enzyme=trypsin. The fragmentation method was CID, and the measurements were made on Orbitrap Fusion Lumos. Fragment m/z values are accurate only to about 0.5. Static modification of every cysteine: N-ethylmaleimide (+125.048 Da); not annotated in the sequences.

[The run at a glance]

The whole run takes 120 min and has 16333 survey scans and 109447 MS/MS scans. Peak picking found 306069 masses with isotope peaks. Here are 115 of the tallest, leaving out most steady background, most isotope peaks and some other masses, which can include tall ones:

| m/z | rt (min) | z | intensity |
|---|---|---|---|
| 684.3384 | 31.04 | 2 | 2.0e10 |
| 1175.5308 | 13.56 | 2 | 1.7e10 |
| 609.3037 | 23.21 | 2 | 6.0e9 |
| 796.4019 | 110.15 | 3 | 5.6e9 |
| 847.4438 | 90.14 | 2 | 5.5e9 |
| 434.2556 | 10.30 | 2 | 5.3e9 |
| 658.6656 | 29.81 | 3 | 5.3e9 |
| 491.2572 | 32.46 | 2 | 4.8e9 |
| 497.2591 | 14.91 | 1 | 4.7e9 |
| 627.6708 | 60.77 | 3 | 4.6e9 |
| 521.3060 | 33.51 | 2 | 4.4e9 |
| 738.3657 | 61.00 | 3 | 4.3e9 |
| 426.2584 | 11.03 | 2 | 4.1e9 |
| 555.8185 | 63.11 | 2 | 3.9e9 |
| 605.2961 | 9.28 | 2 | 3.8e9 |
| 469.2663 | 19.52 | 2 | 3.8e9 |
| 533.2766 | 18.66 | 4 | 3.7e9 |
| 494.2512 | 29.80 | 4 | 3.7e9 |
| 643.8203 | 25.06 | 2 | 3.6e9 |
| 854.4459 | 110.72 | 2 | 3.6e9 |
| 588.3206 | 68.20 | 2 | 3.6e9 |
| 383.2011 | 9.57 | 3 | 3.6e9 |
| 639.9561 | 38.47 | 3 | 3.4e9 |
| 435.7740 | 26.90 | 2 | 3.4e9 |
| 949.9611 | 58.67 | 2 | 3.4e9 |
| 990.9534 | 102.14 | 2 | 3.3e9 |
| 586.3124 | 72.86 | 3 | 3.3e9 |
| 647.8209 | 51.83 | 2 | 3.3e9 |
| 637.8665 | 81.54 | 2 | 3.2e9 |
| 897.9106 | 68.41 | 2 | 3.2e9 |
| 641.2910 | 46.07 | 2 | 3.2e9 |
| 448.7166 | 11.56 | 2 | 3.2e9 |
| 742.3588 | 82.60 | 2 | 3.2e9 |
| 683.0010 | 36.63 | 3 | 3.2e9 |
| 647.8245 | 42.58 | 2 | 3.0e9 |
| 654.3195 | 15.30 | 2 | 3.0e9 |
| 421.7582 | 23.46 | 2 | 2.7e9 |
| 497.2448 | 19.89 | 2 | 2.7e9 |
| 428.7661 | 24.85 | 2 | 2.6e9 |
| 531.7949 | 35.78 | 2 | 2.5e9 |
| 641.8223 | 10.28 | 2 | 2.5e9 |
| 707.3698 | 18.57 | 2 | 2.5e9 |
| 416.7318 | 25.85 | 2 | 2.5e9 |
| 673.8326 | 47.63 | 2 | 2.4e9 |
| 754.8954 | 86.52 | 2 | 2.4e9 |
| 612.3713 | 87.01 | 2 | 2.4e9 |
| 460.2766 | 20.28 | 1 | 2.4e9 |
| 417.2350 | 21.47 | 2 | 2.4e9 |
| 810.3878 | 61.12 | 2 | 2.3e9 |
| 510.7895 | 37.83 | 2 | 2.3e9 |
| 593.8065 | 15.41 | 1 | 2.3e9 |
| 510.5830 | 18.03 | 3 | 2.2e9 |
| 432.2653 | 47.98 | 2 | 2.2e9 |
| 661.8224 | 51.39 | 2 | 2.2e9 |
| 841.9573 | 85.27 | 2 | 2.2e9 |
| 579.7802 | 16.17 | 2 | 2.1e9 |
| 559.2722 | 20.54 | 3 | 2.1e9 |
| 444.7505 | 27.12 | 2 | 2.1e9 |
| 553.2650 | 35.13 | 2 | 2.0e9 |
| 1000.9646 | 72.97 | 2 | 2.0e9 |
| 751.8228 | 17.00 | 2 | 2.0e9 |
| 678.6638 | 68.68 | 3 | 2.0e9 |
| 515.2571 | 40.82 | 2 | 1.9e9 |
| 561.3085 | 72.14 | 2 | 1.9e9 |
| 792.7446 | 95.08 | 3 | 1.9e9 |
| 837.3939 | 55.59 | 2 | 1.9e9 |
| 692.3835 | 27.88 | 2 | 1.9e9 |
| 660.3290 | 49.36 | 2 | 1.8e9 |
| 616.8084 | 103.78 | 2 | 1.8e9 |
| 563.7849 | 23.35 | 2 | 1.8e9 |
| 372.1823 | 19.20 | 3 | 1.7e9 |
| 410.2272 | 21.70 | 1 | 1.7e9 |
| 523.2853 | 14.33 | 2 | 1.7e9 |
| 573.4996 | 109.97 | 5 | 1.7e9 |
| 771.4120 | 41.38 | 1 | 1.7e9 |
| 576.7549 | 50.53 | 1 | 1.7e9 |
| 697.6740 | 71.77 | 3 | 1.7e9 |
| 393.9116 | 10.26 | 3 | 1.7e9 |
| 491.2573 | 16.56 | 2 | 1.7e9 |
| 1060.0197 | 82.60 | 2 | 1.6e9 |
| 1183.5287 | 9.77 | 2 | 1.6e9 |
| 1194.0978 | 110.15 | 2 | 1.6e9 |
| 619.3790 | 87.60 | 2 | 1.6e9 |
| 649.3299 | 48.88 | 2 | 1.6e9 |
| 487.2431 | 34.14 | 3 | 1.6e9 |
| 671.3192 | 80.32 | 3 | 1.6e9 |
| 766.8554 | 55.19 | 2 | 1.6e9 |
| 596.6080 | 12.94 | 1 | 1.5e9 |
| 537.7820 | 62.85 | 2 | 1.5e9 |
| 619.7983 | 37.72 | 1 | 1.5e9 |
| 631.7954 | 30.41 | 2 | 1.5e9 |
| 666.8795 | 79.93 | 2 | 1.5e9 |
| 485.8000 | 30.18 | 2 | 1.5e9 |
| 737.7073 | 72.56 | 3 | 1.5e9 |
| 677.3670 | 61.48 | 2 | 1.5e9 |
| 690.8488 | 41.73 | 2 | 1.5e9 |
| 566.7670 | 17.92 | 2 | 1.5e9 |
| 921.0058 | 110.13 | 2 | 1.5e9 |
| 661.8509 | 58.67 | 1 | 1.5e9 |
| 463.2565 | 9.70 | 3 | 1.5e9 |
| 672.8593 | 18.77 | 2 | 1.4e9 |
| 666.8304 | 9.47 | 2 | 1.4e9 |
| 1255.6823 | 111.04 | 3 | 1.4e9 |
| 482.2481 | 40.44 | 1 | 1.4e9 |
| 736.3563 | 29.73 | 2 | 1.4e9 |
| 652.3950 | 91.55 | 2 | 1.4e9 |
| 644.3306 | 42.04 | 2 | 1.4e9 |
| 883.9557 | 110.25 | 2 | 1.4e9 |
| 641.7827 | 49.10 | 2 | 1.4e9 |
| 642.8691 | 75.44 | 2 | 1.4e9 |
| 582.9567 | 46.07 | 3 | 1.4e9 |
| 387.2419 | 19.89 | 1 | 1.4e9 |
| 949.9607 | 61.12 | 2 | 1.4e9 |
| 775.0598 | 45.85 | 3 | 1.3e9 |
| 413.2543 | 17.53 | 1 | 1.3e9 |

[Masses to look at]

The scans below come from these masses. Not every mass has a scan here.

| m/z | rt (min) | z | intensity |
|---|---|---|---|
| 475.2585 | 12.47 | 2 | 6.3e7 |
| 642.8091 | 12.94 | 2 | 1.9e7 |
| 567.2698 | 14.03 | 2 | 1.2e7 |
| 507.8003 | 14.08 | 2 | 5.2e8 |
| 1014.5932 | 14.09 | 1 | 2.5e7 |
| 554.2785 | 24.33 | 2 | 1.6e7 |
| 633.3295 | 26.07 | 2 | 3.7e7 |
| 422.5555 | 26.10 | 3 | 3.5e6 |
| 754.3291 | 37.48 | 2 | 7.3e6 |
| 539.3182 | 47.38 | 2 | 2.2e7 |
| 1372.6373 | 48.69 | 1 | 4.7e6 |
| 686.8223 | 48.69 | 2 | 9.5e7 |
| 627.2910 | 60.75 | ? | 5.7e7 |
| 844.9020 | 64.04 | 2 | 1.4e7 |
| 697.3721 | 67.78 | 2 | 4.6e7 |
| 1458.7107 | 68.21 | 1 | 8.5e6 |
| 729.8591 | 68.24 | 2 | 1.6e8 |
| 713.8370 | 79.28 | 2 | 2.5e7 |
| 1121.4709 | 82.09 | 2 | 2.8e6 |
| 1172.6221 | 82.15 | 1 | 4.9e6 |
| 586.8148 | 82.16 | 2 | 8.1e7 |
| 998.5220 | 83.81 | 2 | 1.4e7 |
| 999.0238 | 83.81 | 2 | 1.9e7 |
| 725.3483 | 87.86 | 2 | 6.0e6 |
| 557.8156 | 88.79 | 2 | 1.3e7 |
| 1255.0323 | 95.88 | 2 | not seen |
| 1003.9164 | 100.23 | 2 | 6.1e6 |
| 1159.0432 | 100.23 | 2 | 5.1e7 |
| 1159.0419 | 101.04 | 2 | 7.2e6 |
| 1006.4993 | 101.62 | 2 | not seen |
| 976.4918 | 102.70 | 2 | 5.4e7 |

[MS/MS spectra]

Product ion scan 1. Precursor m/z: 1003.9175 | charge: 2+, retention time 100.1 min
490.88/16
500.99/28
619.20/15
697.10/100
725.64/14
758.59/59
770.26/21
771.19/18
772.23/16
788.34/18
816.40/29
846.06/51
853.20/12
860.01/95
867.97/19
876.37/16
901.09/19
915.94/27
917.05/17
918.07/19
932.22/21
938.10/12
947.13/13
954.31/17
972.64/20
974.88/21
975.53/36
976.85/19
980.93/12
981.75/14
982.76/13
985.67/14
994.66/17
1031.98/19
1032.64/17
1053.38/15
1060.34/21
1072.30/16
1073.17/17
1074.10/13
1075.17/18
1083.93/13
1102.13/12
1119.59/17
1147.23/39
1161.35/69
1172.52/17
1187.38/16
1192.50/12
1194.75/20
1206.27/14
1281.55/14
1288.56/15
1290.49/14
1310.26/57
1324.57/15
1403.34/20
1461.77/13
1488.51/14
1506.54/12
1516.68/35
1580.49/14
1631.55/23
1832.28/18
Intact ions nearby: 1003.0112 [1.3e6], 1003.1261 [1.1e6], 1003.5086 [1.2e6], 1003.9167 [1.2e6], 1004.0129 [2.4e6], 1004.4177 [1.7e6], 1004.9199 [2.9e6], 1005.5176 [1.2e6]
Rank 1: unknown

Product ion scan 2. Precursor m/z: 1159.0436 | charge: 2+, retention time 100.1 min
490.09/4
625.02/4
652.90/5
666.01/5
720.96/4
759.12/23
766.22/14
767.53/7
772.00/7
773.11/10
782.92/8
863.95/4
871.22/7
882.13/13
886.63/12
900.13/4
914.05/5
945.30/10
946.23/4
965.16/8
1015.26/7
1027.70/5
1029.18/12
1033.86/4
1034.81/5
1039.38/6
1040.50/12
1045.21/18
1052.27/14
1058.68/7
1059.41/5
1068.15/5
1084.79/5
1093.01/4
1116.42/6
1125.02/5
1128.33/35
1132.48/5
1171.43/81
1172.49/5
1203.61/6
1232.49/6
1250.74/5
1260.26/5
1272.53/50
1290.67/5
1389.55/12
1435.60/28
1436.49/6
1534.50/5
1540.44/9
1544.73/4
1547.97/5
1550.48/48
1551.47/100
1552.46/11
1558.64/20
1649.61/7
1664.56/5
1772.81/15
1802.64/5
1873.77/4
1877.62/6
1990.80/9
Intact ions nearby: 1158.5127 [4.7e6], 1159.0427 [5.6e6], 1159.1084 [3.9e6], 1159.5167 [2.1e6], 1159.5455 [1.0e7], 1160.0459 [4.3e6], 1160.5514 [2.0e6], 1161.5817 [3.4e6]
Rank 1: VAGVICDVYTPEGEPFAGDPR
Probability correct: 99%
Explained peaks:
1171.43	y11
1272.53	y12
1128.33	b10-H2O
1435.60	y13
759.12	y7
1558.64	b14
1045.21	b9
766.22	b7-NH3
882.13	b8
945.30	y9
1990.80	y17
1540.44	b14-H2O
871.22	y8-NH3
1649.61	y15
1877.62	y16
1436.49	y13 isotope
1534.50	y14
1172.49	y11 isotope
1802.64	b16
1873.77	b17
946.23	y9 isotope

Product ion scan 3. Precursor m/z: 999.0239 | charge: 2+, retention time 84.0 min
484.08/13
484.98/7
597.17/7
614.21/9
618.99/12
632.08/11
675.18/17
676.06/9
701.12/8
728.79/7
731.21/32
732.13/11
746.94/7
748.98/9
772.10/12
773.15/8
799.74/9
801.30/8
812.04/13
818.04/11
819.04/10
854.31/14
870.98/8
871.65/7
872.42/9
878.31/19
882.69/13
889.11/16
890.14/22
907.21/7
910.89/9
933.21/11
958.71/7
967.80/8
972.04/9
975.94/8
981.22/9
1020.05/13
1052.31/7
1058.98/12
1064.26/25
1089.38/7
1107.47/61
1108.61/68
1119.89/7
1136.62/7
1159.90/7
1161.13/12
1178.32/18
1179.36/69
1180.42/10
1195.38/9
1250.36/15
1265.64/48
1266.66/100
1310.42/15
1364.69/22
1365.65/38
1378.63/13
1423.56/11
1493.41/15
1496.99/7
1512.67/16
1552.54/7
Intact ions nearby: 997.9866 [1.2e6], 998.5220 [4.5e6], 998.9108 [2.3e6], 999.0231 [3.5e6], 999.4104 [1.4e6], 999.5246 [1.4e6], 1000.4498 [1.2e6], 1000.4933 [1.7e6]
Rank 1: IADAGGFVSAPVYASVSGTVK picked at isotope +1
Probability correct: 85%
Explained peaks:
1107.47	y11
1265.64	y13
731.21	b8
1364.69	y14
1178.32	y12
818.04	b9
732.13	b8 isotope
632.08	b7
614.21	b7-H2O
1089.38	y11-H2O

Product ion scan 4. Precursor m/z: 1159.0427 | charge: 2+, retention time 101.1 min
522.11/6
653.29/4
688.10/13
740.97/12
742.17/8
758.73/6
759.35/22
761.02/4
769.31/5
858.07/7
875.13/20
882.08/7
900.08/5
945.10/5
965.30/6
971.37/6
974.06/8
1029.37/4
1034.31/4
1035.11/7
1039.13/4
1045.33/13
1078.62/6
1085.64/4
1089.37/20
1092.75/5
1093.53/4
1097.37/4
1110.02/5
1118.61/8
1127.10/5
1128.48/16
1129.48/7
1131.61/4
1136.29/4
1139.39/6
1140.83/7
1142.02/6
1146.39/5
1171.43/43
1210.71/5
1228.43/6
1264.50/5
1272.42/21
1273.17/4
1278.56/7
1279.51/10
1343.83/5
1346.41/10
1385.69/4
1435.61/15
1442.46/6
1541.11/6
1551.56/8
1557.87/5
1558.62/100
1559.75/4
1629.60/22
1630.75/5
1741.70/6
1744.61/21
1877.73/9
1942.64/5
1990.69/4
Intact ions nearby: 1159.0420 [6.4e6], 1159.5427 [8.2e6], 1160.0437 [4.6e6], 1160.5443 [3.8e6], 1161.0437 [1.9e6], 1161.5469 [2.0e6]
Same precursor as scan 2. The peaks in common include that scan's b9, b14, y7, y11, y12, y13, y16 and y17.
Rank 1: VAGVICDVYTPEGEPFAGDPR
Probability correct: 90%
Explained peaks:
1558.62	b14
1171.43	y11
759.35	y7
1272.42	y12
1128.48	b10-H2O
1435.61	y13
1045.33	b9
1877.73	y16
1118.61	a10
1129.48	b10-H2O isotope
1146.39	b10
1990.69	y17
1559.75	b14 isotope

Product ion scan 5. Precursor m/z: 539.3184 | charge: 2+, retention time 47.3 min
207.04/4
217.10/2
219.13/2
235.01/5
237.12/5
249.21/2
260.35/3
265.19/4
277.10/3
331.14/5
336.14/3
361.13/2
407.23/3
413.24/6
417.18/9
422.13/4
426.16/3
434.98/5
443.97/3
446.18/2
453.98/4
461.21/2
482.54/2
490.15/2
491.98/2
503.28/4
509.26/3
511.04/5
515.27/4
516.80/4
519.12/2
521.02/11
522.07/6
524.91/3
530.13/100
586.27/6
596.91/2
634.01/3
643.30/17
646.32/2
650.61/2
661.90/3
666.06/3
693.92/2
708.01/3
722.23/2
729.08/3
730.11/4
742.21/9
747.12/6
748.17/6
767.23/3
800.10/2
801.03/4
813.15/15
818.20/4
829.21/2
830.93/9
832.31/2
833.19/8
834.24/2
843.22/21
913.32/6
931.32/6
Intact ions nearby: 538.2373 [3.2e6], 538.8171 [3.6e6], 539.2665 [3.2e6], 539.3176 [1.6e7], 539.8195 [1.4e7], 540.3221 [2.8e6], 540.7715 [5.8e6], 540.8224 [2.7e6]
Rank 1: AYTVGAAIAIK
Probability correct: 99%
Explained peaks:
530.13	parent-H2O++
843.22	y9
643.30	y7
417.18	b4-H2O
742.21	y8
747.12	b8
931.32	b10
586.27	y6
913.32	b10-H2O
434.98	b4
235.01	b2
331.14	y3
818.20	b9
207.04	a2
515.27	y5
443.97	y4
634.01	b7
491.98	b5

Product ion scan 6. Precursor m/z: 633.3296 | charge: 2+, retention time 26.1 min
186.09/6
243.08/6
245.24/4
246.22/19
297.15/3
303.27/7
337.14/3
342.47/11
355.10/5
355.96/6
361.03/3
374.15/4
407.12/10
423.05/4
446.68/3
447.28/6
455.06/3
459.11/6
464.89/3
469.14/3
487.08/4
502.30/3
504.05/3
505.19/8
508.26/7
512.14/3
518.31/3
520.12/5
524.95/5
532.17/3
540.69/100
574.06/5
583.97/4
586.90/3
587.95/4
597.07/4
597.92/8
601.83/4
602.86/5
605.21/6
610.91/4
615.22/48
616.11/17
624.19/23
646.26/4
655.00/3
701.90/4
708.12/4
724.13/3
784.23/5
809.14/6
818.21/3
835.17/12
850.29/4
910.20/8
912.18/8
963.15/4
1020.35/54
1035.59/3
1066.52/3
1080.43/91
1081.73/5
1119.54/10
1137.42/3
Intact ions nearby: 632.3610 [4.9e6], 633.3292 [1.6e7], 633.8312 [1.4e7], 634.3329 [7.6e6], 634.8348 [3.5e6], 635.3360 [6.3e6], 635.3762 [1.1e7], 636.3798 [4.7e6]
Rank 1: GKPAQEFFDVK
Probability correct: 99%
Explained peaks:
540.69	y9++
1080.43	y9
1020.35	b9
624.19	parent-H2O++
246.22	y2
1119.54	b10
912.18	y7
508.26	y4
186.09	b2
784.23	y6
361.03	y3
337.14	b4-NH3

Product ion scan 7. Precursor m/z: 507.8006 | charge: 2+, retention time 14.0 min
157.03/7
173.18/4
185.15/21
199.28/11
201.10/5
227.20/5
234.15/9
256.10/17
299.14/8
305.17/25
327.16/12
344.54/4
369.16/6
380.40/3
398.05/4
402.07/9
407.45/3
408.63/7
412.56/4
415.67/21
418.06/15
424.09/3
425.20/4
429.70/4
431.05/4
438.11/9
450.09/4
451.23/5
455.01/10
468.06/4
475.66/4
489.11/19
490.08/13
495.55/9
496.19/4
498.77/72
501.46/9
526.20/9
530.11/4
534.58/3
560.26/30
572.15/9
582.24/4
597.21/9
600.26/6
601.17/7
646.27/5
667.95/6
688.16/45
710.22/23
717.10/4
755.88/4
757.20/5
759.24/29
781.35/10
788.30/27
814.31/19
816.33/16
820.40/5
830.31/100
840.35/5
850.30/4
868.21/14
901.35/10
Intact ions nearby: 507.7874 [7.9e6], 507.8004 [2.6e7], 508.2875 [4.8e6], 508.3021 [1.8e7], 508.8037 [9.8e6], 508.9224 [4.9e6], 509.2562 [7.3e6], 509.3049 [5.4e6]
Rank 1: LAAAQAAIASK
Probability correct: 99%
Explained peaks:
830.31	y9
498.77	parent-H2O++
688.16	y7
560.26	y6
759.24	y8
305.17	y3
710.22	b8
185.15	b2
415.67	y9++
489.11	y5
256.10	b3
418.06	y4
868.21	b10
327.16	b4
901.35	y10
455.01	b5
781.35	b9
597.21	b7
234.15	y2
438.11	b5-NH3
526.20	b6
299.14	a4
157.03	a2
451.23	y10++
840.35	a10
344.54	y7++
850.30	b10-H2O

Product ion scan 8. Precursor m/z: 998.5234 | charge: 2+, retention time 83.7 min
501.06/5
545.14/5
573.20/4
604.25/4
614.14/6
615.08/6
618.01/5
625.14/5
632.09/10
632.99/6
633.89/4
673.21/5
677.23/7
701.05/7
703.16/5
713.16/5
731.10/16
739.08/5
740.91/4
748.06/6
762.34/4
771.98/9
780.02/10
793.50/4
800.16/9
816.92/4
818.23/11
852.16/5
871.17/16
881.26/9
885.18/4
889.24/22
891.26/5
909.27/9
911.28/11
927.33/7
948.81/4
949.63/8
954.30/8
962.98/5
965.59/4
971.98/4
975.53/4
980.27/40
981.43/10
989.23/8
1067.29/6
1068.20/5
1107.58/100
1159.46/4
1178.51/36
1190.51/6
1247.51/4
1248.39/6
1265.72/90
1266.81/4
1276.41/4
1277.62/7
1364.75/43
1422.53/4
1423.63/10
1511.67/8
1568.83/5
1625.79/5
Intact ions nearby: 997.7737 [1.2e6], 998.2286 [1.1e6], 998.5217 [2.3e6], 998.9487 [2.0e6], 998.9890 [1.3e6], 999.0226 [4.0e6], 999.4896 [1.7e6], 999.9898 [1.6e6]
Rank 1: IADAGGFVSAPVYASVSGTVK
Probability correct: 99%
Explained peaks:
1107.58	y11
1265.72	y13
1364.75	y14
1178.51	y12
889.24	b10
871.17	b10-H2O
731.10	b8
911.28	y9
818.23	b9
632.09	b7
800.16	b9-H2O
1511.67	y15
677.23	y7
614.14	b7-H2O
1067.29	b12-H2O
703.16	a8
713.16	b8-H2O
1568.83	y16
1068.20	b12-H2O isotope
1625.79	y17
573.20	y6-NH3
1266.81	y13 isotope
1247.51	y13-H2O
604.25	a7

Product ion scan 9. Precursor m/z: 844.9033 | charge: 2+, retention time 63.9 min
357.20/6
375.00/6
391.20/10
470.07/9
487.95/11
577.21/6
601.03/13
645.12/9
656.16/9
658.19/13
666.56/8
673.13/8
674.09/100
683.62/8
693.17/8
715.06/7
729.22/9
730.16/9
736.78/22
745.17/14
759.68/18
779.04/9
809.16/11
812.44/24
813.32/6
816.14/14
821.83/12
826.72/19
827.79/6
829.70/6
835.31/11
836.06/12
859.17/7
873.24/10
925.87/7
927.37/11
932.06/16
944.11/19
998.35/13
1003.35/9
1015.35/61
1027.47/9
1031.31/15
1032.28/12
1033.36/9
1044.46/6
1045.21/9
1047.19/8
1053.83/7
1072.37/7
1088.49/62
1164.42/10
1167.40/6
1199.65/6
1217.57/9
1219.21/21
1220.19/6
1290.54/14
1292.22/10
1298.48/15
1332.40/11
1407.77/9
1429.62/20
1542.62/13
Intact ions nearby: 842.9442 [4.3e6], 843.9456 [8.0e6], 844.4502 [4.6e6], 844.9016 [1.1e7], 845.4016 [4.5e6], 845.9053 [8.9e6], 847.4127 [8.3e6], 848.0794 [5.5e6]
Rank 1: VALDAMGGDNAPGEMIK
Probability correct: 99%
Explained peaks:
674.09	y6
1088.49	y11
1015.35	b11
1219.21	y12
1429.62	b15
944.11	b10
759.68	y15++
1031.31	y10
1298.48	b14
1290.54	y13
745.17	y7
658.19	b7
998.35	b11-NH3
601.03	b6
1542.62	b16
836.06	parent-H2O++
1032.28	y10 isotope
927.37	b10-NH3
487.95	y9++
391.20	y3
470.07	b5
656.16	y6-H2O
715.06	b8
859.17	y8
577.21	y5
1220.19	y12 isotope

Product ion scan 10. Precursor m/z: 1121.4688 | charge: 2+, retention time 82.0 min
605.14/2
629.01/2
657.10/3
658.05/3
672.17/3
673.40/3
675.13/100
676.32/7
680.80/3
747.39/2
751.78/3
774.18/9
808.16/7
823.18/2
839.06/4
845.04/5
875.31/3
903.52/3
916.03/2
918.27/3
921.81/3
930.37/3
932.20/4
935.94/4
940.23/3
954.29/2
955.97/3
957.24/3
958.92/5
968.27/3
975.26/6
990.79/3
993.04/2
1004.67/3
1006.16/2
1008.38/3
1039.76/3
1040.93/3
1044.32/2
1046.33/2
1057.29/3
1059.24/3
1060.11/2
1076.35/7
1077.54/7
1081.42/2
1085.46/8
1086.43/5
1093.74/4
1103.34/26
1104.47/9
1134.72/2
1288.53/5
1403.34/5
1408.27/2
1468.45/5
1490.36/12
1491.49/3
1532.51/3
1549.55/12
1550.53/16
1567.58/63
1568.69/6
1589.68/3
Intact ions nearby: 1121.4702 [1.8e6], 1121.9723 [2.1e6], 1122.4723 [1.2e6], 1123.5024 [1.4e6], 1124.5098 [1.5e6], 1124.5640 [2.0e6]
Rank 1: FCYNVSDCQSAVPGTMNR
Probability correct: 99%
Explained peaks:
675.13	y6
1567.58	b12
1550.53	b12-NH3
1490.36	y13
1549.55	b12-H2O
774.18	y7
676.32	y6 isotope
1568.69	b12 isotope
1468.45	b11
1403.34	y12
839.06	b6
932.20	y9
658.05	y6-NH3
657.10	y6-H2O
1491.49	y13 isotope
954.29	b7

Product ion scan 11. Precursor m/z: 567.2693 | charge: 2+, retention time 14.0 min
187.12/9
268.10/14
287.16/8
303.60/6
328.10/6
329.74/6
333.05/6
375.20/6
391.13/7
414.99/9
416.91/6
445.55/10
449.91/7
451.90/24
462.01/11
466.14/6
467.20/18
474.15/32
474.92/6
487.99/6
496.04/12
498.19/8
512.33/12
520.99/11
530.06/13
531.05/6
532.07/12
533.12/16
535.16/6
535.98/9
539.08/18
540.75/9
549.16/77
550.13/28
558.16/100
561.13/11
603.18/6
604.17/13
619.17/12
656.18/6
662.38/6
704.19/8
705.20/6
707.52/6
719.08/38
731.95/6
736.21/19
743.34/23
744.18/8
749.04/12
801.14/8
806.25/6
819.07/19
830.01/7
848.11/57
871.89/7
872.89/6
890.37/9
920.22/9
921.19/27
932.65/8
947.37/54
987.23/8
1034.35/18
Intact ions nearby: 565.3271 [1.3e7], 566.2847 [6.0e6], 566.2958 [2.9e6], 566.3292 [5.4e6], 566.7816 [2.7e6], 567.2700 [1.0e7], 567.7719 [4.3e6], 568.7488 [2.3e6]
Rank 1: VSVEDAAEADK
Probability correct: 99%
Explained peaks:
558.16	parent-H2O++
848.11	y8
947.37	y9
719.08	y7
474.15	y9++
1034.35	y10
533.12	y5
268.10	b3-H2O
530.06	b5
604.17	y6
462.01	y4
414.99	b4
187.12	b2
987.23	b10
801.14	b8
531.05	b5 isotope
333.05	y3

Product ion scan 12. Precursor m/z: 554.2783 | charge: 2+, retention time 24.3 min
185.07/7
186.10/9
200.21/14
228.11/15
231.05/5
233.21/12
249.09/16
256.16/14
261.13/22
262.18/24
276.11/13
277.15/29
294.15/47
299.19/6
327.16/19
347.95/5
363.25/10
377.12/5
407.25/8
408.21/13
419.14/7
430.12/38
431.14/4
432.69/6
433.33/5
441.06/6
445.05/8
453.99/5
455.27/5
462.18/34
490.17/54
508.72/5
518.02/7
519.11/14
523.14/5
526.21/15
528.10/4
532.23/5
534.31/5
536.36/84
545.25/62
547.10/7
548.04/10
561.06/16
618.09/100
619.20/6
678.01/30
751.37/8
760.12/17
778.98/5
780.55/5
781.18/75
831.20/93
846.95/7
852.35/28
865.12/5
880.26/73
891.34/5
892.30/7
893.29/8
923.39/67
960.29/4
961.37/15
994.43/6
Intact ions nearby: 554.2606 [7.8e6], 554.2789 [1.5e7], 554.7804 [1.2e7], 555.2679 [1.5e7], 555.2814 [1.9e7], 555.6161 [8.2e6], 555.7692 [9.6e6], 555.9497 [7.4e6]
Rank 1: VQVYAGNNSR
Probability correct: 40%
Explained peaks:
618.09	y6
781.18	y7
880.26	y8
545.25	parent-H2O++
490.17	y4 or b4
462.18	a4
262.18	y2
327.16	b3
561.06	b5
228.11	b2
200.21	a2
547.10	y5
299.19	a3
619.20	y6 isotope

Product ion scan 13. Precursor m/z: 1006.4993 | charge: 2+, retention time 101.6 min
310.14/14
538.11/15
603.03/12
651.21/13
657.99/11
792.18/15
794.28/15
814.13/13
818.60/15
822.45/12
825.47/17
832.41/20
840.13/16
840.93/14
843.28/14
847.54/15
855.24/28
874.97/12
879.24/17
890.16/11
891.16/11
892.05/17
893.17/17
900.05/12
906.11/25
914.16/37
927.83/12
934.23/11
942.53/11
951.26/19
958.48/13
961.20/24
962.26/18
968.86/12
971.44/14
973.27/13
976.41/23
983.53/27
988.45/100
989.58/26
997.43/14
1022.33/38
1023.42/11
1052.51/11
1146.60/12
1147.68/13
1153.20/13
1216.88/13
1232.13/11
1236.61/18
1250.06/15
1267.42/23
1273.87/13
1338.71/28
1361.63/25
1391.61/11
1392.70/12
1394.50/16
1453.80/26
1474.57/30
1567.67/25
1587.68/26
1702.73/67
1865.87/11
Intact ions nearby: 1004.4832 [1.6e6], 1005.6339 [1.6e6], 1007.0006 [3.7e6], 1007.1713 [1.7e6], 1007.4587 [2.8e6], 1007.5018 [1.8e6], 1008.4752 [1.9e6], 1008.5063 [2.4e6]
Rank 1: ALFLNDANMAHYIIDYK
Probability correct: 99%
Explained peaks:
1702.73	b15
1022.33	y8
914.16	y15++
1474.57	b13
1338.71	y11
1587.68	b14
1453.80	y12
1361.63	b12
1567.67	y13
1267.42	y10
951.26	y7
538.11	y4
310.14	y2
997.43	parent-H2O++
973.27	b9-NH3
814.13	y6
651.21	y5
1865.87	b16
1023.42	y8 isotope

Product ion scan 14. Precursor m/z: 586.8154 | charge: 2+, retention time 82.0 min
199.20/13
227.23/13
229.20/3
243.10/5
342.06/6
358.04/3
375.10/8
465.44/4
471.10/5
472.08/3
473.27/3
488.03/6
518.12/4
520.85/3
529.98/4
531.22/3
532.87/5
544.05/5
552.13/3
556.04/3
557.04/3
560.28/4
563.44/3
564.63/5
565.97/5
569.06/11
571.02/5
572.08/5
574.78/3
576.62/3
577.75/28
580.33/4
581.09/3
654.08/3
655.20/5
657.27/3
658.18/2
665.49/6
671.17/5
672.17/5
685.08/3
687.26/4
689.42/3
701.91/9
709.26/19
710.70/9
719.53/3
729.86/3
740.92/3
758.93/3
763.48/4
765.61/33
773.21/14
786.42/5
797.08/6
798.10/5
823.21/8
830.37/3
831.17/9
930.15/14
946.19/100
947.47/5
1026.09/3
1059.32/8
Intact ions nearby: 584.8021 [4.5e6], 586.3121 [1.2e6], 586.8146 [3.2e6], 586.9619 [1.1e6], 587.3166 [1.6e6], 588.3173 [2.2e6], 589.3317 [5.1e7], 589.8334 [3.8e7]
Rank 1: ILDELTLCK
Probability correct: 99%
Explained peaks:
946.19	y7
577.75	parent-H2O++
227.23	b2
199.20	a2
831.17	y6
701.91	y5
1059.32	y8
375.10	y2
342.06	b3
488.03	y3
572.08	y4-NH3
571.02	y4-H2O

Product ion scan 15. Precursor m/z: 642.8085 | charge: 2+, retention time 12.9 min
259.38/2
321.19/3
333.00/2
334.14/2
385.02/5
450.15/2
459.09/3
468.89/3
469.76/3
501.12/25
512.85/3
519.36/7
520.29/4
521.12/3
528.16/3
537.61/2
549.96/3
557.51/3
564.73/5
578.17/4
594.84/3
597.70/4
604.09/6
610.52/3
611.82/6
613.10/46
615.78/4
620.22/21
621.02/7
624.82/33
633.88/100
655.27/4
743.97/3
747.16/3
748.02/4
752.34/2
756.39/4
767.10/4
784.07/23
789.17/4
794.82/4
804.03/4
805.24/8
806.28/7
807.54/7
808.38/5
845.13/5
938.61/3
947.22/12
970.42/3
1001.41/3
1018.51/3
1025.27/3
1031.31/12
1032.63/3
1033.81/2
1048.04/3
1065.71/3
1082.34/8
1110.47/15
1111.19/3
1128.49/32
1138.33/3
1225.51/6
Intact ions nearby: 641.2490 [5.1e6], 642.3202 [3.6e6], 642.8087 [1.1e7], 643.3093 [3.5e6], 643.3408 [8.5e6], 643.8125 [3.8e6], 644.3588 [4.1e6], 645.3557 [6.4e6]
Rank 1: RPWTNEYYR
Probability correct: 99%
Explained peaks:
633.88	parent-H2O++
613.10	y4-NH3
1128.49	y8
501.12	y3
784.07	b6
1110.47	b8
947.22	b7
1031.31	y7
845.13	y6
655.27	b5

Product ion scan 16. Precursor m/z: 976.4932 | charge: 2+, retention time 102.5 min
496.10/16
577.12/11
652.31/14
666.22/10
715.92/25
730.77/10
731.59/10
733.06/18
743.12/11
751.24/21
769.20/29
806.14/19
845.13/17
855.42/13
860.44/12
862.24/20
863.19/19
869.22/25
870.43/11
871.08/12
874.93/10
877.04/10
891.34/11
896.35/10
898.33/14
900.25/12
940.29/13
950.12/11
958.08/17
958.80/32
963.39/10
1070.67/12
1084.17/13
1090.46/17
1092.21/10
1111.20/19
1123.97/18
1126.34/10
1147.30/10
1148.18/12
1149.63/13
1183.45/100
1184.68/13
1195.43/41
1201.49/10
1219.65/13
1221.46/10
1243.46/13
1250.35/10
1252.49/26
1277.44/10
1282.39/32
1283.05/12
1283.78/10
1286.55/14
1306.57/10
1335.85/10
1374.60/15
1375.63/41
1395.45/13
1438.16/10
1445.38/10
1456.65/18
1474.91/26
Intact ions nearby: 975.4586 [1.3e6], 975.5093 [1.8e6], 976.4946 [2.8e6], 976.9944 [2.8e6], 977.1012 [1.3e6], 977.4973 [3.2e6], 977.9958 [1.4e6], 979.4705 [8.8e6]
Rank 1: TLVGGEIVGYTEMLNEAR
Probability correct: 90%
Explained peaks:
1183.45	y10
1282.39	y11
769.20	b8
869.22	y16++
751.24	b8-H2O
862.24	y7
733.06	y6
1090.46	b11
652.31	b7-H2O
1219.65	b12
1395.45	y12
1126.34	y9
1201.49	b12-H2O
963.39	y8

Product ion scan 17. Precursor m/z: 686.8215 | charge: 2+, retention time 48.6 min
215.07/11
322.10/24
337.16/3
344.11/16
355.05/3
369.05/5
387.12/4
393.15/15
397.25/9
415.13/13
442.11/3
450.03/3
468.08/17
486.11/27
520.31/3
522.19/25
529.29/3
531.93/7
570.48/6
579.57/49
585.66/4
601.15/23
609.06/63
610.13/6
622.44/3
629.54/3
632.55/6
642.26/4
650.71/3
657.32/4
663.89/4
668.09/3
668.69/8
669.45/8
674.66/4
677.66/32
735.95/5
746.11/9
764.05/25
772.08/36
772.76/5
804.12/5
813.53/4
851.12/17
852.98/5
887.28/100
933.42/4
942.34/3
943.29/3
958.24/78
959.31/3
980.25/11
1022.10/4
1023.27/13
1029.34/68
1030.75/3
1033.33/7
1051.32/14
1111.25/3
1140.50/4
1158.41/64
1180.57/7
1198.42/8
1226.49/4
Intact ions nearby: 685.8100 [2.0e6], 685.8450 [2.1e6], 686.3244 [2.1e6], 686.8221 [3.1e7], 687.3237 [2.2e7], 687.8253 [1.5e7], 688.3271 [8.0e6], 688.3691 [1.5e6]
Rank 1: TLEAADYSEAFR
Probability correct: 99%
Explained peaks:
887.28	y7
958.24	y8
1029.34	y9
1158.41	y10
609.06	y5
579.57	y10++
772.08	y6
677.66	parent-H2O++
486.11	b5
522.19	y4
322.10	y2
601.15	b6
468.08	b5-H2O
851.12	b8
344.11	b3
393.15	y3
1051.32	b10
415.13	b4
980.25	b9
215.07	b2
1198.42	b11
1033.33	b10-H2O
610.13	y5 isotope
1140.50	y10-H2O
387.12	a4
959.31	y8 isotope

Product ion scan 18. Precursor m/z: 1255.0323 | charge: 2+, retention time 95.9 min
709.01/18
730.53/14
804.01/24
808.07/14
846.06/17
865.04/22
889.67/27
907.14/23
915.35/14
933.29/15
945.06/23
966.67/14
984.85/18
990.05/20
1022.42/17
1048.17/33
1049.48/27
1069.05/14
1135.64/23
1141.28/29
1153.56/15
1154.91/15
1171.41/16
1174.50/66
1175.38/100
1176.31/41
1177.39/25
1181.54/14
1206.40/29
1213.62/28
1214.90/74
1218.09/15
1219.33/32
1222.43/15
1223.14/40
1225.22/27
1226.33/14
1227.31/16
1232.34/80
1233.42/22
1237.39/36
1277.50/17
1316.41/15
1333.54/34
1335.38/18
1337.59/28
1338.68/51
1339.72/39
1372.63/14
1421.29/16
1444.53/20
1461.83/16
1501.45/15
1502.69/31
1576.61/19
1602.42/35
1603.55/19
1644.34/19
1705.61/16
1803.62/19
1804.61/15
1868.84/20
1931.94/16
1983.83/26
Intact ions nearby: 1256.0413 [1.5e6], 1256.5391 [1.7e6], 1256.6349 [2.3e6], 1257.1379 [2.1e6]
Rank 1: (-17.03)-QNHYDYEDQTPLDVVMMGNEK
Probability correct: 99%
Explained peaks:
1232.34	y11
1602.42	b13
1333.54	y12
1048.17	b8
1983.83	y17
804.01	b6
907.14	y8
1233.42	y11 isotope
1444.53	y13-NH3
1868.84	y16
1576.61	y14
1603.55	b13 isotope
709.01	y6
1022.42	y9
1705.61	y15
933.29	b7
1316.41	y12-NH3
808.07	y7

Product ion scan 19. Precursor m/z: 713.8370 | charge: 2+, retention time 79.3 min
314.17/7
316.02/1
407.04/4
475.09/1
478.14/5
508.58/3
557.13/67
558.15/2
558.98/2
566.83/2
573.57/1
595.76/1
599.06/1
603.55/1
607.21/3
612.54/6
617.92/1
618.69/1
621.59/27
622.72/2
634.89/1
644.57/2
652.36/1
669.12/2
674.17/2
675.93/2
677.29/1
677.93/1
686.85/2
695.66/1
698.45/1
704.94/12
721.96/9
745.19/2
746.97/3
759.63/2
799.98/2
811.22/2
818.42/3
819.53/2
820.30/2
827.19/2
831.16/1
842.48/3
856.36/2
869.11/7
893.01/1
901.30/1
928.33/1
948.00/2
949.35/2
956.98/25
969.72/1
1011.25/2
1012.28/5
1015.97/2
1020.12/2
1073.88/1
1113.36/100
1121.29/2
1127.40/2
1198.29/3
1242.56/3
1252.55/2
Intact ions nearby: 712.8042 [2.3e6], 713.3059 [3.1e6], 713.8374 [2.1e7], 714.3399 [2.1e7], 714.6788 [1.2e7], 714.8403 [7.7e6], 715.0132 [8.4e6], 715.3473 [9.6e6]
Rank 1: ALEPFFDEATMR
Probability correct: 99%
Explained peaks:
1113.36	y9
557.13	y9++
621.59	y10++
704.94	parent-H2O++
721.96	y6
869.11	y7
314.17	b3
478.14	y4
407.04	y3
1242.56	y10
607.21	y5
508.58	y8++
1252.55	b11

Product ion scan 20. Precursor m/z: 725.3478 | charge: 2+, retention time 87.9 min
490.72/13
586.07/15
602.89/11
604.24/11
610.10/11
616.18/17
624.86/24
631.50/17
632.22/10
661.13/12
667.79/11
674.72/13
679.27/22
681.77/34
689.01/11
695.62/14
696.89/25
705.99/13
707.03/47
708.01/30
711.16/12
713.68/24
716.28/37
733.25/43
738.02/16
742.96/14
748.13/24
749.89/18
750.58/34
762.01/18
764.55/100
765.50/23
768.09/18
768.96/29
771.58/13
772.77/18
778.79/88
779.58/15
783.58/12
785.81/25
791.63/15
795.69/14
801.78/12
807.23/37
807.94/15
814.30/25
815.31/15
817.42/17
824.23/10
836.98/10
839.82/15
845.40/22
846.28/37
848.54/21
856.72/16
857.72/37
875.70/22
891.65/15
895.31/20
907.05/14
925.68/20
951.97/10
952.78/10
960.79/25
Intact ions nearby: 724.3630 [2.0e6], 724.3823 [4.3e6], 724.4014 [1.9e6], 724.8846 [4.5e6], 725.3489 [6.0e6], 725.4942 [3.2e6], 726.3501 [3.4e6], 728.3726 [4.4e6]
Rank 1: MCMLLTDSAAIR
Probability correct: 40%
Explained peaks:
733.25	y7
716.28	parent-H2O++
846.28	y8
604.24	b4
632.22	y6

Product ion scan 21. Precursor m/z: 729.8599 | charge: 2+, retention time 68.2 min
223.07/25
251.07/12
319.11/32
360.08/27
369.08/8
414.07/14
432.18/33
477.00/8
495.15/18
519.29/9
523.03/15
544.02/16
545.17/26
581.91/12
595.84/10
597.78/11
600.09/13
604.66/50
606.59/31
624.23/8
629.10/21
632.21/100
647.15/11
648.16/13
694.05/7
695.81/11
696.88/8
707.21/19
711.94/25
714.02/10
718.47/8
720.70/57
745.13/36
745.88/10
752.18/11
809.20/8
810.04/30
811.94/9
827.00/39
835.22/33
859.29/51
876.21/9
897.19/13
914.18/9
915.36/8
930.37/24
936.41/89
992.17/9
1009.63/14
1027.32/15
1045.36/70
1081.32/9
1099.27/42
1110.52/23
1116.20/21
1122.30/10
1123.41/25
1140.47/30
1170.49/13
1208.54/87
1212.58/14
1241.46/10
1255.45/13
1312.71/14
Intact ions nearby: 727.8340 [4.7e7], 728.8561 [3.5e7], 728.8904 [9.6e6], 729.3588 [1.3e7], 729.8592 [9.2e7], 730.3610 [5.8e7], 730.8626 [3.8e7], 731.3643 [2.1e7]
Rank 1: SYYDANLSLIDGK
Probability correct: 99%
Explained peaks:
632.21	y6
1208.54	y11
1045.36	y10
720.70	parent-H2O++
859.29	y8
604.66	y11++
827.00	b7
745.13	y7
432.18	y4
319.11	y3
1140.47	b10
810.04	b7-NH3
545.17	y5
223.07	a2
1123.41	b10-NH3
930.37	y9
1027.32	b9
414.07	b3
600.09	b5
1255.45	b11
897.19	b8-NH3
251.07	b2
1122.30	b10-H2O
714.02	b6
914.18	b8
809.20	b7-H2O

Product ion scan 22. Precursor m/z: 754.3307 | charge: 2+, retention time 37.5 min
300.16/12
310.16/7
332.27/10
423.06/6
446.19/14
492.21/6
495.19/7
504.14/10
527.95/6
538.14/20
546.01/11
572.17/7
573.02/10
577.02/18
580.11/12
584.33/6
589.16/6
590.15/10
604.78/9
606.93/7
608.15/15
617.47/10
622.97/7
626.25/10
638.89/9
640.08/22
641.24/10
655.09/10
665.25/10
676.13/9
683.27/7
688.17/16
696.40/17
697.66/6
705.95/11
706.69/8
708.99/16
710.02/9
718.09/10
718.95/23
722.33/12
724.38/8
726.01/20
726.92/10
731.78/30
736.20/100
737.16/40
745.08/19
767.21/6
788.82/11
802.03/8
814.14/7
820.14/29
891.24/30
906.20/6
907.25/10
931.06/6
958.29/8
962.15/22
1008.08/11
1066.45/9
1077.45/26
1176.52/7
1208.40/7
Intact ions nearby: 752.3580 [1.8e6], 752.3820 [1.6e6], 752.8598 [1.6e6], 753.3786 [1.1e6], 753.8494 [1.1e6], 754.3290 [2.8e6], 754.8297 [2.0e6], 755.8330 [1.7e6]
Rank 1: IDAMDAANEMNNAK
Probability correct: 99%
Explained peaks:
891.24	y8
820.14	y7
1077.45	y10
962.15	y9
640.08	y12++
745.08	parent-H2O++
577.02	y5
688.17	b7
446.19	y4 or y8++
300.16	b3
546.01	b5
705.95	y6
332.27	y3
604.78	y11++
802.03	b8
1208.40	y11
1176.52	b11
527.95	b5-H2O
697.66	y13++
931.06	b9
589.16	a6

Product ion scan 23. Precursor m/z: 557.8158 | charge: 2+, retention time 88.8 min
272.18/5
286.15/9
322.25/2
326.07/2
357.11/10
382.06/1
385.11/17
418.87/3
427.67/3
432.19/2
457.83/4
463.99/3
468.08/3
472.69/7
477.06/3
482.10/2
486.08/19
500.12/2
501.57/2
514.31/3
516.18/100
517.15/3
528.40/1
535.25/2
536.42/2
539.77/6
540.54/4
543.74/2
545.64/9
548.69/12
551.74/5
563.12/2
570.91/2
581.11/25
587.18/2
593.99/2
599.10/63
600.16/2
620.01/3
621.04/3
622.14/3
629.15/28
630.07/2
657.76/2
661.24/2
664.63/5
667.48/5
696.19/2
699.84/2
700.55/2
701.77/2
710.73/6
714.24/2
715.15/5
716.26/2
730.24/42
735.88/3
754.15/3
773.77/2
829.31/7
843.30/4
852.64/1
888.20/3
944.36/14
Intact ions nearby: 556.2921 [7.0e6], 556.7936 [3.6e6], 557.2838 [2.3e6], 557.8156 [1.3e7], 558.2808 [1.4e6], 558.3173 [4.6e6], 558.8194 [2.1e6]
Rank 1: GIDVTLPFPR
Probability correct: 99%
Explained peaks:
516.18	y4
599.10	b6
730.24	y6
629.15	y5
581.11	b6-H2O
486.08	b5
385.11	b4
944.36	y8
548.69	parent-H2O++
357.11	a4
286.15	b3
472.69	y8++
829.31	y7
843.30	b8
517.15	y4 isotope
468.08	b5-H2O
600.16	b6 isotope
630.07	y5 isotope

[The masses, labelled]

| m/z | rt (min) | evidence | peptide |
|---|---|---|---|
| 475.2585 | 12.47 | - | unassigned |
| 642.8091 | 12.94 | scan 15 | RPWTNEYYR |
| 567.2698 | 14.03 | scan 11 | VSVEDAAEADK |
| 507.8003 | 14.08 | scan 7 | LAAAQAAIASK |
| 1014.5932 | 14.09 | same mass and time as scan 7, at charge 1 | LAAAQAAIASK |
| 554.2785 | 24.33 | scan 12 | VQVYAGNNSR (only a guess) |
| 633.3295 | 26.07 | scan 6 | GKPAQEFFDVK |
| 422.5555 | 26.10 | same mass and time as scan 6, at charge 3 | GKPAQEFFDVK |
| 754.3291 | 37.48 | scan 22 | IDAMDAANEMNNAK |
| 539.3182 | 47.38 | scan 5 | AYTVGAAIAIK |
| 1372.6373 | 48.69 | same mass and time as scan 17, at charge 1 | TLEAADYSEAFR |
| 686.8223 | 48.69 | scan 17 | TLEAADYSEAFR |
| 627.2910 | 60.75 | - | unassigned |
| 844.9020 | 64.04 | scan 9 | VALDAMGGDNAPGEMIK |
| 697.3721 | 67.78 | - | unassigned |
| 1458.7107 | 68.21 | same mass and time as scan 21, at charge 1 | SYYDANLSLIDGK |
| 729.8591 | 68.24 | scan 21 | SYYDANLSLIDGK |
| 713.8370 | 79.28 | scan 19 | ALEPFFDEATMR |
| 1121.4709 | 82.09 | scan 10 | FCYNVSDCQSAVPGTMNR |
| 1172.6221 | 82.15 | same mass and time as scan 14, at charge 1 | ILDELTLCK |
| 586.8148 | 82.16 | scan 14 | ILDELTLCK |
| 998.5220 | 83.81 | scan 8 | IADAGGFVSAPVYASVSGTVK |
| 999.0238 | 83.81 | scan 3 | IADAGGFVSAPVYASVSGTVK picked at isotope +1 |
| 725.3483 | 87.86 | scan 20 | MCMLLTDSAAIR (only a guess) |
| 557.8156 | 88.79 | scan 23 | GIDVTLPFPR |
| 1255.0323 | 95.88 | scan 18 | (-17.03)-QNHYDYEDQTPLDVVMMGNEK |
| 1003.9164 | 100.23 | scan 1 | unassigned |
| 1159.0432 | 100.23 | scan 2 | VAGVICDVYTPEGEPFAGDPR |
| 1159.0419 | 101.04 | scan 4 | VAGVICDVYTPEGEPFAGDPR |
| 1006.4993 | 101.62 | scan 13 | ALFLNDANMAHYIIDYK |
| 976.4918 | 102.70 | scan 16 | TLVGGEIVGYTEMLNEAR |